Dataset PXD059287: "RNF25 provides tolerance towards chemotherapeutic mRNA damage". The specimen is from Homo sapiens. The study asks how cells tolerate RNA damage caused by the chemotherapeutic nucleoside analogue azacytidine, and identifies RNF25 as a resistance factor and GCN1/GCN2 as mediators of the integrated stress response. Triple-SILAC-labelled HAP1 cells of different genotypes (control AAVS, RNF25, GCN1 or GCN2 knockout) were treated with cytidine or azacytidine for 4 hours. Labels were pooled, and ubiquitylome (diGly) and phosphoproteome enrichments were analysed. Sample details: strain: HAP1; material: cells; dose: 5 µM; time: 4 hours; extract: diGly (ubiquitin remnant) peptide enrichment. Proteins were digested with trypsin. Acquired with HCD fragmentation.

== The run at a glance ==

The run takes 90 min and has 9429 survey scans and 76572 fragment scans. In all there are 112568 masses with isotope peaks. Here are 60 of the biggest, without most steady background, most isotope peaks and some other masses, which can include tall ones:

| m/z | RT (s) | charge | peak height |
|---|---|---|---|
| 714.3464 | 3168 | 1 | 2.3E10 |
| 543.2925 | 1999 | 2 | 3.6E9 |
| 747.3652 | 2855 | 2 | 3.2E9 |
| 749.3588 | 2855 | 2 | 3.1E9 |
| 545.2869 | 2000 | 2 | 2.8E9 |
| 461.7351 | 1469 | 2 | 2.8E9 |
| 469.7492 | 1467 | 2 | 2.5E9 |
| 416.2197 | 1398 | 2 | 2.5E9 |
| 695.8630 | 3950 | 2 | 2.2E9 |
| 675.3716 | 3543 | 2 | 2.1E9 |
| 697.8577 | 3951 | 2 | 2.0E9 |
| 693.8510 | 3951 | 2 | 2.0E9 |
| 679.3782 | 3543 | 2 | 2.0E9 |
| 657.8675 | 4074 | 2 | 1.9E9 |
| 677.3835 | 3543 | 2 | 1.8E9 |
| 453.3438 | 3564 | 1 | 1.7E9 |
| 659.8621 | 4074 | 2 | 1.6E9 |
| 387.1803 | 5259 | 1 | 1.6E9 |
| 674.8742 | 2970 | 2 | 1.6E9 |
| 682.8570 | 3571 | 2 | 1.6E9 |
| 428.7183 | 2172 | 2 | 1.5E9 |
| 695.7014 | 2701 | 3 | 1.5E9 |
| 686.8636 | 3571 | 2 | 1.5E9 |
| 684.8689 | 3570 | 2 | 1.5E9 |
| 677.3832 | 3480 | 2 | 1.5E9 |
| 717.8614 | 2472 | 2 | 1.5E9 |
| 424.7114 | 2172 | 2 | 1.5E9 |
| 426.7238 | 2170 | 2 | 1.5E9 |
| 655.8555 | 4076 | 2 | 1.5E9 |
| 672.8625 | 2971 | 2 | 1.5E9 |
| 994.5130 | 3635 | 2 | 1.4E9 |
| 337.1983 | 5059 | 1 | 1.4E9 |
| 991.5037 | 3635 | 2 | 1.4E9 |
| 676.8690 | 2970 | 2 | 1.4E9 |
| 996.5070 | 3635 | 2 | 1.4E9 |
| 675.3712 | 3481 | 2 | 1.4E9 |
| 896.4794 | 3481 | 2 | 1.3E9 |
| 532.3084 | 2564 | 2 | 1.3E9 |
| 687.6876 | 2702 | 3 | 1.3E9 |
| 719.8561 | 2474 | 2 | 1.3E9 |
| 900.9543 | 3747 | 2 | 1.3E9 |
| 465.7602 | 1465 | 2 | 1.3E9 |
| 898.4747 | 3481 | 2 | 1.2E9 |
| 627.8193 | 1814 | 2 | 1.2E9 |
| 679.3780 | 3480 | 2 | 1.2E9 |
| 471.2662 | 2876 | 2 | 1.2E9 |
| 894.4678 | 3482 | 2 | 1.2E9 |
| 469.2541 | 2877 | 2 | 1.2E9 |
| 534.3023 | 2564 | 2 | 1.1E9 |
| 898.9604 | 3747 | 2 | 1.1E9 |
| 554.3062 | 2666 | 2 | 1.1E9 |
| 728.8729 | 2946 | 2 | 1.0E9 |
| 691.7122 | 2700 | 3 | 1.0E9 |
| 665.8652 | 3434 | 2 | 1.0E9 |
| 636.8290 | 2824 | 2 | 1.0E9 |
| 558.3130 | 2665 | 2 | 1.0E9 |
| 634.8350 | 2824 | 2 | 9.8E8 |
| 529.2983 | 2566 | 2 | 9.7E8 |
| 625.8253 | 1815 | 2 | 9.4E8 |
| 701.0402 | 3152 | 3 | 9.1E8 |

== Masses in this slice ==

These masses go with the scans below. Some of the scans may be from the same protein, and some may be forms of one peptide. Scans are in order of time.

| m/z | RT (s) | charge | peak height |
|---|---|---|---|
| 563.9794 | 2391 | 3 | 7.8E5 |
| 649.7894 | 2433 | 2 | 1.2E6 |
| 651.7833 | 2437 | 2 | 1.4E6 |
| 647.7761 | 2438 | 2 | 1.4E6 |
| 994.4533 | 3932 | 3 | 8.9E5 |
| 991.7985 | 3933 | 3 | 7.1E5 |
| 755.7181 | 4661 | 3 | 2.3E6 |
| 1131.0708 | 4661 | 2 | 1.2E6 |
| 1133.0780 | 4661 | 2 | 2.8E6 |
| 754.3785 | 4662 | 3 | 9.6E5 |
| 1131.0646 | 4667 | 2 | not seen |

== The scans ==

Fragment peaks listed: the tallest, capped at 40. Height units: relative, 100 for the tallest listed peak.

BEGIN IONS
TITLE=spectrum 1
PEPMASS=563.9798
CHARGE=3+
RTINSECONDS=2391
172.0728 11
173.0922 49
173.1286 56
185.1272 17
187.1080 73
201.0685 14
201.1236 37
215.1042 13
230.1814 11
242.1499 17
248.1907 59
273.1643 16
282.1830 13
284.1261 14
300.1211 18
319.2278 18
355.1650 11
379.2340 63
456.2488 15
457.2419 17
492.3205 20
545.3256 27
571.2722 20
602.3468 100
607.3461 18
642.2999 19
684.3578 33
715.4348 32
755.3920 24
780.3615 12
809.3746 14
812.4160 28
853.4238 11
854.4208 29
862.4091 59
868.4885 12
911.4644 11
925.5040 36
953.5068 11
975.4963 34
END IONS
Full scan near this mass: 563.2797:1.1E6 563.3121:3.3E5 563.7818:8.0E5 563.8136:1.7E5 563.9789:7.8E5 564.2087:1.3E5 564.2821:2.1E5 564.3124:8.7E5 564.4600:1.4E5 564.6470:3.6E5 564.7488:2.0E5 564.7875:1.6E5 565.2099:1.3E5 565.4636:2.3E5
Annotated peaks: y6 at 602.35, y2 at 248.19, b8 at 862.41, b9 at 975.50, y13-18(2+) at 684.36, y7 at 715.43, y5 at 545.33, y3 at 319.23, internal-PSD at 300.12, y5(2+) at 273.16, internal-GPE at 284.13, y2-18 at 230.18
Top hit: TK[Label:2H(4)]AEEPSDLIGPEAPK[Label:2H(4)]
Conf.: highly likely, 85%
Other possibilities: another sequence or form, less likely, 15%

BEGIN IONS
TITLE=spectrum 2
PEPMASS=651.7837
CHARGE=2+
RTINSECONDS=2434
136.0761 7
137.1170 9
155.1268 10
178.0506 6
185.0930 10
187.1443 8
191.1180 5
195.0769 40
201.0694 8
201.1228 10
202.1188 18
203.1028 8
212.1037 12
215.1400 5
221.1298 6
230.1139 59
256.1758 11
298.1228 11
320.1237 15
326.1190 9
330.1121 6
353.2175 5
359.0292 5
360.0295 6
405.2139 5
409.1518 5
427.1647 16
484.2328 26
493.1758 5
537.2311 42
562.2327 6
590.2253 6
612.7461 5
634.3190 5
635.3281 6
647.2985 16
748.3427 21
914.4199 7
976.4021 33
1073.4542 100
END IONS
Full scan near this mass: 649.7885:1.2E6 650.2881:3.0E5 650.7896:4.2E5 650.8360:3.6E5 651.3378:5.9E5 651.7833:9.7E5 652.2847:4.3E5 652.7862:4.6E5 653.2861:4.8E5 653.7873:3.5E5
Annotated peaks: y7 at 1073.45, b2 at 230.11, y7(2+) at 537.23, y6 at 976.40, y3 at 484.23, y5 at 748.34, a2 at 202.12, y4 at 647.30, internal-PC[+125.0477]T at 427.16, b2-18 at 212.10, internal-PC[+125.0477]-28 at 298.12, y2 at 256.18, y1 at 155.13, internal-PC[+125.0477] at 326.12, y1-18 at 137.12, imm Y at 136.08, internal-PC[+125.0477]TY at 590.23, internal-C[+125.0477]T at 330.11, internal-C[+125.0477]TY at 493.18, internal-PC[+125.0477]T-18 at 409.15
Top hit: TQPC[+125.0477]TYC[+125.0477]TK[+8.0142]
Conf.: highly likely, 90%
Other possibilities: none

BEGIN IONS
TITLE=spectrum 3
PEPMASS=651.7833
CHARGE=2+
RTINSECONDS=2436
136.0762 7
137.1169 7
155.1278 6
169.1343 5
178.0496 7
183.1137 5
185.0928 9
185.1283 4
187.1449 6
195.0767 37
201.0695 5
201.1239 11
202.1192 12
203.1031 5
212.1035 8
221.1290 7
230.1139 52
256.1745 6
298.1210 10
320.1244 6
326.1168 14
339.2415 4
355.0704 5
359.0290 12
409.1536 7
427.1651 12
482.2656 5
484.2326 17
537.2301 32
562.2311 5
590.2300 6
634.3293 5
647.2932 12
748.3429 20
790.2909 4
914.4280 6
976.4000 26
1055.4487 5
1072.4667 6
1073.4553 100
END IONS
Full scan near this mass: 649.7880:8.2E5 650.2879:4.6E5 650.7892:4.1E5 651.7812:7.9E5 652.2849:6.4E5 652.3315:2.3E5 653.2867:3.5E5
The same precursor as scan 2 and at about the same time. The peaks in common include that scan's y1, y2, y3, y4, y5, y6, y7 and y7(2+).
Annotated peaks: y7 at 1073.46, b2 at 230.11, y7(2+) at 537.23, y6 at 976.40, y5 at 748.34, y3 at 484.23, internal-PC[+125.0477] at 326.12, internal-PC[+125.0477]T at 427.17, y4 at 647.29, a2 at 202.12, internal-PC[+125.0477]-28 at 298.12, b2-18 at 212.10, imm Y at 136.08, y1-18 at 137.12, internal-PC[+125.0477]T-18 at 409.15, y2 at 256.17, y1 at 155.13, internal-PC[+125.0477]TY at 590.23, y7-18 at 1055.45
Top hit: TQPC[+125.0477]TYC[+125.0477]TK[+8.0142]
Conf.: highly likely, 90%
Other possibilities: none

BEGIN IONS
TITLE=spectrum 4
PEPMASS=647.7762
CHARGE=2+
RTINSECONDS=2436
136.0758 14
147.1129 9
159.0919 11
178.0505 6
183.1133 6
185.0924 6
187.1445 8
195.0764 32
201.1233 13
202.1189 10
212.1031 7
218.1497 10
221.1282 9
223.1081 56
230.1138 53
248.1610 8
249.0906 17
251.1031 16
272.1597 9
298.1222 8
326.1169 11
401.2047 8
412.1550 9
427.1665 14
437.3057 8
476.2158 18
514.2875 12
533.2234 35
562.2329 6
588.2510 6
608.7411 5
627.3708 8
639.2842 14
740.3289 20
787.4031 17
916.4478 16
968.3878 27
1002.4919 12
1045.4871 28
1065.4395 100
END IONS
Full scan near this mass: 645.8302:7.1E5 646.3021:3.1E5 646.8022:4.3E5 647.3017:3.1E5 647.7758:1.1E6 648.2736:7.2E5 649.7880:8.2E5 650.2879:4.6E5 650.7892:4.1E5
Relative to scan 3, this peptide measures about 8.01 Da lighter. Shared peaks include that scan's b2. Moved by the same mass: scan 3's y1 to 147.11, y2 to 248.16, y3 to 476.22, y4 to 639.28, y5 to 740.33.
Annotated peaks: y7 at 1065.44, b2 at 230.11, y7(2+) at 533.22, y6 at 968.39, y5 at 740.33, y3 at 476.22, y4 at 639.28, imm Y at 136.08, internal-PC[+125.0477]T at 427.17, internal-PC[+125.0477] at 326.12, a2 at 202.12, y1 at 147.11, internal-PC[+125.0477]-28 at 298.12, y2 at 248.16, b2-18 at 212.10, y8-18(2+) at 588.25
Top hit: TQPC[+125.0477]TYC[+125.0477]TK
Conf.: highly likely, 90%
Other possibilities: none

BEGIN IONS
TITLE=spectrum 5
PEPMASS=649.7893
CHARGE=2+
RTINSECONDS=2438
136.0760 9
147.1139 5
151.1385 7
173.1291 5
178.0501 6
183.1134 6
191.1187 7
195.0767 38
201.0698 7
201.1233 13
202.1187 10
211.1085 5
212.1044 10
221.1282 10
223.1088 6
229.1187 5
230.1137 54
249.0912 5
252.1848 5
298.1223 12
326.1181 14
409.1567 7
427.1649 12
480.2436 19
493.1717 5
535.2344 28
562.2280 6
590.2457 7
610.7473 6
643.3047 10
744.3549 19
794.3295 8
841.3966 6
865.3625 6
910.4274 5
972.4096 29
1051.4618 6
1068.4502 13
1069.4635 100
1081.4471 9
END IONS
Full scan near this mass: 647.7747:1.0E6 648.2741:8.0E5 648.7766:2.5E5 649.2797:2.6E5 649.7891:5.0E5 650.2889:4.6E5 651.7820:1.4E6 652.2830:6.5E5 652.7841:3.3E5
Against scan 4, the neutral mass is about 4.03 Da heavier. Recurring here: scan 4's b2. Shifted by that mass: scan 4's y1 to 151.14, y2 to 252.18, y3 to 480.24, y4 to 643.30, y5 to 744.35.
Annotated peaks: y7 at 1069.46, b2 at 230.11, y6 at 972.41, y7(2+) at 535.23, y5 at 744.35, y3 at 480.24, internal-PC[+125.0477] at 326.12, internal-PC[+125.0477]T at 427.16, internal-PC[+125.0477]-28 at 298.12, a2 at 202.12, b2-18 at 212.10, y4 at 643.30, imm Y at 136.08, y1 at 151.14, internal-PC[+125.0477]T-18 at 409.16, y7-18 at 1051.46, y2 at 252.18, internal-C[+125.0477]TY at 493.17
Top hit: TQPC[+125.0477]TYC[+125.0477]TK[+4.0251]
Conf.: highly likely, 90%
Other possibilities: none

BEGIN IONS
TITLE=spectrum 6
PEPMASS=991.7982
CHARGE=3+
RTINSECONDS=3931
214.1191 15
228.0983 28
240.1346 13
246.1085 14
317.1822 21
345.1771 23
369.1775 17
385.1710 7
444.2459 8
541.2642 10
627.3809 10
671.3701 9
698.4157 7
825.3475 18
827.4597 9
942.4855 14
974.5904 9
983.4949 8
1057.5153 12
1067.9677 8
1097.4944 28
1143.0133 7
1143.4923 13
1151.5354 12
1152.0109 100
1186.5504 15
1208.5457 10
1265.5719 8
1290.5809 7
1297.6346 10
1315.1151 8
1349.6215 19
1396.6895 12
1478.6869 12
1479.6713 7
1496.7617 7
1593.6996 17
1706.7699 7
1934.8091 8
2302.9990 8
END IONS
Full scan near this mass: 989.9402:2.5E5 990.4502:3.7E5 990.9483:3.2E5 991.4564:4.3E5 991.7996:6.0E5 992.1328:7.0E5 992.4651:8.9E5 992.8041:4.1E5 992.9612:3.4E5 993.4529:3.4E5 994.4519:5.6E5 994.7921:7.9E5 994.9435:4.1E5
Annotated peaks: y19(2+) at 1152.01, b3-18 at 228.10, b4 at 345.18, a4 at 317.18, y11 at 1349.62, y13 at 1593.70, internal-PAAE at 369.18, y10 at 1186.55, internal-VN at 214.12, y8 at 942.49, b3 at 246.11, internal-PAA at 240.13, y19-17(2+) at 1143.49, y12 at 1478.69, y9 at 1057.52, y20(2+) at 1208.55, b6-17 at 541.26, y5 at 627.38, b7 at 671.37, y7 at 827.46, y17(2+) at 1067.97, y15 at 1934.81, y22(2+) at 1315.12, y21(2+) at 1265.57, y19 at 2303.00, b5 at 444.25, y14 at 1706.77, y6 at 698.42, y19-18(2+) at 1143.01
Top hit: STGVVNIPAAEC[+125.0477]LDEYEDDEAGQK[+4.0251]ER[+6.0201]
Conf.: highly likely, 90%
Other possibilities: none

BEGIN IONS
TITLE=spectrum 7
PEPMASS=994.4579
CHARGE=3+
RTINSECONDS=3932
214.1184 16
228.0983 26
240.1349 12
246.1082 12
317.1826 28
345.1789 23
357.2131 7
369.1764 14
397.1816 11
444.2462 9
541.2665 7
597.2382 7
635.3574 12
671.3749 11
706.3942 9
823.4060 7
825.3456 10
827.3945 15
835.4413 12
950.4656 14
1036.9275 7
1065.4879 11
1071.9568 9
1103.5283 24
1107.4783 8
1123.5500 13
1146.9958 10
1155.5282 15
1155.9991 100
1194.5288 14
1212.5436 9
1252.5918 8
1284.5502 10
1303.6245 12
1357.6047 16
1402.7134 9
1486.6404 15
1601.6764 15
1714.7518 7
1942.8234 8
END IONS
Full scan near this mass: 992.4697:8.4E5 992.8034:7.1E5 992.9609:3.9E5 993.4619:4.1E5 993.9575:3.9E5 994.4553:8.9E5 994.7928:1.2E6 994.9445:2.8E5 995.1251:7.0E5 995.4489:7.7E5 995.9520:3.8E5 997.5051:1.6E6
Compared with scan 6, the neutral mass is about 7.98 Da heavier. Shared peaks include that scan's b3, b4, b5 and b7. Shifted by that mass: that scan's y5 to 635.36, y6 to 706.39, y7 to 835.44, y8 to 950.47, y9 to 1065.49.
Annotated peaks: y19(2+) at 1156.00, a4 at 317.18, b3-18 at 228.10, b4 at 345.18, y11 at 1357.60, internal-VN at 214.12, y13 at 1601.68, y12 at 1486.64, y8 at 950.47, internal-PAAE at 369.18, y10 at 1194.53, internal-PAA at 240.13, b3 at 246.11, y5 at 635.36, y7 at 835.44, y9 at 1065.49, b7 at 671.37, y19-18(2+) at 1147.00, y17(2+) at 1071.96, y20(2+) at 1212.54, y6 at 706.39, b5 at 444.25, y18(2+) at 1107.48, y15 at 1942.82, internal-PAAEC[+125.0477] at 597.24, y14 at 1714.75, b6-17 at 541.27, internal-TGVV at 357.21
Top hit: STGVVNIPAAEC[+125.0477]LDEYEDDEAGQK[+8.0142]ER[+10.0083]
Conf.: highly likely, 90%
Other possibilities: none

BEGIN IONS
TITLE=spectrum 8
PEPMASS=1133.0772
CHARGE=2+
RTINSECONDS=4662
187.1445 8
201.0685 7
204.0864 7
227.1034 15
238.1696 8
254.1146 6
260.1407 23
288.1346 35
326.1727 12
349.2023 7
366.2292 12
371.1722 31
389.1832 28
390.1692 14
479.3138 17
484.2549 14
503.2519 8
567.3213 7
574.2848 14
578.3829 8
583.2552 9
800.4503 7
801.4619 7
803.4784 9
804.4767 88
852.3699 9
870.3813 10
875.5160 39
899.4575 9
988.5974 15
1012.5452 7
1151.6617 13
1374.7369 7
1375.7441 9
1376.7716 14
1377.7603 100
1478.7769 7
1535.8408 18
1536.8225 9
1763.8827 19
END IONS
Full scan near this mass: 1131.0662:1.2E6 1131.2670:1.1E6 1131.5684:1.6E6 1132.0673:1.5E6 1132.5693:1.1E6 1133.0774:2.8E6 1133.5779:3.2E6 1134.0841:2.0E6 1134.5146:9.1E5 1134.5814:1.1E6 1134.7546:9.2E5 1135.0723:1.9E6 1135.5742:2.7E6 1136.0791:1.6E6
Annotated peaks: y12 at 1377.76, y7 at 804.48, y8 at 875.52, b2 at 288.13, b3-18 at 371.17, b3 at 389.18, a2 at 260.14, y15 at 1763.88, y14 at 1535.84, y4 at 479.31, y9 at 988.60, internal-PE at 227.10, internal-PEYLA at 574.28, b4-18 at 484.25, internal-PEY at 390.17, y10 at 1151.66, y3 at 366.23, internal-PEV at 326.17, b7-18 at 870.38, y5 at 578.38, internal-PEYL at 503.25, y2 at 238.17, y3-17 at 349.20
Top hit: TWTLC[+125.0477]GTPEYLAPEVIQSK[+4.0251]
Conf.: highly likely, 90%
Other possibilities: none

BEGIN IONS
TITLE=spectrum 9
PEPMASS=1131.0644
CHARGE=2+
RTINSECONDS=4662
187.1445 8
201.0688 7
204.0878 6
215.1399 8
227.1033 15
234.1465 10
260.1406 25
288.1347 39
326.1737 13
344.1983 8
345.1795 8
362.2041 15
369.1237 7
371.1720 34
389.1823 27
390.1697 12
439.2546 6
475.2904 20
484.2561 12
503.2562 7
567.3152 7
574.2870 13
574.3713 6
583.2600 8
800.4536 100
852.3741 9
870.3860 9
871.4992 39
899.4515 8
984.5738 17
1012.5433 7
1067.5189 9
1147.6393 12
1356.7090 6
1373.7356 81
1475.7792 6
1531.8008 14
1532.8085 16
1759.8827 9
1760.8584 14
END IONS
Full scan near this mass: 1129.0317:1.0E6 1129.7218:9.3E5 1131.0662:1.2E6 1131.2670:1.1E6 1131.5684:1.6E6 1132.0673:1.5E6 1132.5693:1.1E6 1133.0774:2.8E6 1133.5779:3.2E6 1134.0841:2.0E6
Relative to scan 8, the neutral mass is about 4.03 Da lighter. Shared peaks include scan 8's b2 and b3. Moved by the same mass: that scan's y2 to 234.15, y3 to 362.20, y4 to 475.29, y7 to 800.45, y8 to 871.50.
Annotated peaks: y7 at 800.45, y12 at 1373.74, y8 at 871.50, b2 at 288.13, b3-18 at 371.17, b3 at 389.18, a2 at 260.14, y4 at 475.29, y9 at 984.57, y14+i at 1532.81, y3 at 362.20, internal-PE at 227.10, y14 at 1531.80, internal-PEYLA at 574.29, internal-PEV at 326.17, internal-PEY at 390.17, y10 at 1147.64, b4-18 at 484.26, y2 at 234.15, b7-18 at 870.39, y15 at 1759.88, internal-TL-28 at 187.14, y3-17 at 345.18, internal-TL at 215.14, y3-18 at 344.20, internal-PEVIQ at 567.32, internal-PEVI at 439.25, y12-17 at 1356.71
Top hit: TWTLC[+125.0477]GTPEYLAPEVIQSK
Conf.: highly likely, 90%
Other possibilities: none

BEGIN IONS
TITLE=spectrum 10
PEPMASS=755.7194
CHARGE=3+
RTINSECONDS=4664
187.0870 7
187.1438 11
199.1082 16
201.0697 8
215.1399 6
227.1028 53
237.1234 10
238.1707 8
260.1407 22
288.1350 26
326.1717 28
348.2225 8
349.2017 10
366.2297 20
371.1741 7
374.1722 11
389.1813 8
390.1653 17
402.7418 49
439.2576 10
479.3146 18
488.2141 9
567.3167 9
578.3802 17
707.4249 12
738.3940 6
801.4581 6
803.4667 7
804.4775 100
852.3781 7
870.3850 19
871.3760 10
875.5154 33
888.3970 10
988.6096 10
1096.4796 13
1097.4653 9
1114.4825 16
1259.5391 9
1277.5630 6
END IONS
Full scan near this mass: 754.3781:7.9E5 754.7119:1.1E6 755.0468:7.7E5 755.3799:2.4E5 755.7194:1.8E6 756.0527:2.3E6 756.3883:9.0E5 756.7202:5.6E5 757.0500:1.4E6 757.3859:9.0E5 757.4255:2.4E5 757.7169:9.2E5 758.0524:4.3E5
The same neutral mass as scan 8, in a different charge state and at about the same time. The peaks in common include scan 8's b3, y2, y3, y4, y5, y7, y8 and y9.
Annotated peaks: y7 at 804.48, internal-PE at 227.10, y7(2+) at 402.74, y8 at 875.52, internal-PEV at 326.17, b2 at 288.14, a2 at 260.14, y3 at 366.23, b7-18 at 870.39, y4 at 479.31, y5 at 578.38, internal-PEY at 390.17, internal-TP at 199.11, b9 at 1114.48, b9-18 at 1096.48, y6 at 707.42, internal-TL-28 at 187.14, y3-17 at 349.20, internal-PEVI at 439.26, y9 at 988.61, b7 at 888.40, b10-18 at 1259.54, internal-PEVIQ at 567.32, b3 at 389.18, y2 at 238.17, y3-18 at 348.22, b3-18 at 371.17, b10 at 1277.56, internal-TL at 215.14
Top hit: TWTLC[+125.0477]GTPEYLAPEVIQSK[+4.0251]
Conf.: highly likely, 90%
Other possibilities: none

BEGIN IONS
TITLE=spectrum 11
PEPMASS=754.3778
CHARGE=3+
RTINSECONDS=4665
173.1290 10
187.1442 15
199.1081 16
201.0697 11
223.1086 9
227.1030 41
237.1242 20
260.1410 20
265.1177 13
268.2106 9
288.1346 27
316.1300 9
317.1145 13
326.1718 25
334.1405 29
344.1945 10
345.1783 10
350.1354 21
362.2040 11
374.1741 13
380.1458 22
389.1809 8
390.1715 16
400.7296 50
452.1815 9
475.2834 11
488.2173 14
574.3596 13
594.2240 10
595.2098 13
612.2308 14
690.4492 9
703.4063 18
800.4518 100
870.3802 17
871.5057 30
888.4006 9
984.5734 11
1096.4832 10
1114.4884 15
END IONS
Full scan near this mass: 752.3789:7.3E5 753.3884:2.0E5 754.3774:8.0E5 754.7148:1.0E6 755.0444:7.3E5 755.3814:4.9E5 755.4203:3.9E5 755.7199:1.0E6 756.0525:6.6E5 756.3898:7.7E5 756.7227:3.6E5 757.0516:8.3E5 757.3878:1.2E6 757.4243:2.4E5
The same neutral mass as scan 9, at another charge and at about the same time. Recurring here: that scan's b2, b3, y3, y4, y7 and y9.
Annotated peaks: y7 at 800.45, y7(2+) at 400.73, internal-PE at 227.10, b2 at 288.13, internal-PEV at 326.17, a2 at 260.14, y6 at 703.41, b7-18 at 870.38, internal-TP at 199.11, b9 at 1114.49, y5 at 574.36, y3 at 362.20, y4 at 475.28, y9 at 984.57, y3-18 at 344.19, y3-17 at 345.18, b9-18 at 1096.48, b7 at 888.40, b3 at 389.18
Top hit: TWTLC[+125.0477]GTPEYLAPEVIQSK
Conf.: highly likely, 90%
Other possibilities: none

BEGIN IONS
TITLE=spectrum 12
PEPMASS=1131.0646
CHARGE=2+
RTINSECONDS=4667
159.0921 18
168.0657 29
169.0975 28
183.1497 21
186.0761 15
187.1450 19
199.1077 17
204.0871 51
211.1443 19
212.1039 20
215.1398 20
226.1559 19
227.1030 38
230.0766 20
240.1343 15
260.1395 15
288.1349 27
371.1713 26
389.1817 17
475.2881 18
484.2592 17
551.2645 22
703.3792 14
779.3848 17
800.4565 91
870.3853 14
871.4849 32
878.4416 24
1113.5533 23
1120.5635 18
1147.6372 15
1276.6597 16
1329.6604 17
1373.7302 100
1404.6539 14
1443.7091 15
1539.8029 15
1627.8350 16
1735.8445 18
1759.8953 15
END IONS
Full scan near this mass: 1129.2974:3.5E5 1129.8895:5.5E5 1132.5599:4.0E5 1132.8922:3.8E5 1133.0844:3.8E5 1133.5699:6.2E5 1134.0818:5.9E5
Same precursor as scan 9 and at about the same time. Shared peaks include scan 9's b2, b3, y4, y7, y8, y10 and y12.
Annotated peaks: y12 at 1373.73, y7 at 800.46, internal-PE at 227.10, y8 at 871.48, internal-AP at 169.10, b2 at 288.13, b3-18 at 371.17, internal-TL at 215.14, internal-TL-28 at 187.15, imm W at 159.09, y4 at 475.29, b4-18 at 484.26, internal-TP at 199.11, b3 at 389.18, a2 at 260.14, y10 at 1147.64, b7-18 at 870.39
Top hit: TWTLC[+125.0477]GTPEYLAPEVIQSK
Conf.: highly likely, 90%
Other possibilities: none

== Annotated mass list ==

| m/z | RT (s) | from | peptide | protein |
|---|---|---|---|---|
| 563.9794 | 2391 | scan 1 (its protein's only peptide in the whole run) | TK[Label:2H(4)]AEEPSDLIGPEAPK[Label:2H(4)] | NKAP (rests on one peptide) |
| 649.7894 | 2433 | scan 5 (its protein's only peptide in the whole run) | TQPC[+125.0477]TYC[+125.0477]TK[+4.0251] | TRAF4 (rests on one peptide) |
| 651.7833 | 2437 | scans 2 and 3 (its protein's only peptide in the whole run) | TQPC[+125.0477]TYC[+125.0477]TK[+8.0142] | TRAF4 (rests on one peptide) |
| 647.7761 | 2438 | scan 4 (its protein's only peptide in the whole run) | TQPC[+125.0477]TYC[+125.0477]TK | TRAF4 (rests on one peptide) |
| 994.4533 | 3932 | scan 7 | STGVVNIPAAEC[+125.0477]LDEYEDDEAGQK[+8.0142]ER[+10.0083] | PAWR |
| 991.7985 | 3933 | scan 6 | STGVVNIPAAEC[+125.0477]LDEYEDDEAGQK[+4.0251]ER[+6.0201] | PAWR |
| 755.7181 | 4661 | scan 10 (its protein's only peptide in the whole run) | TWTLC[+125.0477]GTPEYLAPEVIQSK[+4.0251] | PRKX (or a close relative) (rests on one peptide) |
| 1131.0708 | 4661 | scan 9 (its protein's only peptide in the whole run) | TWTLC[+125.0477]GTPEYLAPEVIQSK | PRKX (or a close relative) (rests on one peptide) |
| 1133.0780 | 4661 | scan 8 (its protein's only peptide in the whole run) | TWTLC[+125.0477]GTPEYLAPEVIQSK[+4.0251] | PRKX (or a close relative) (rests on one peptide) |
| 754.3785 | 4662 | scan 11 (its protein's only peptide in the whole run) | TWTLC[+125.0477]GTPEYLAPEVIQSK | PRKX (or a close relative) (rests on one peptide) |
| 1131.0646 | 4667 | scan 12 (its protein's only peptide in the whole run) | TWTLC[+125.0477]GTPEYLAPEVIQSK | PRKX (or a close relative) (rests on one peptide) |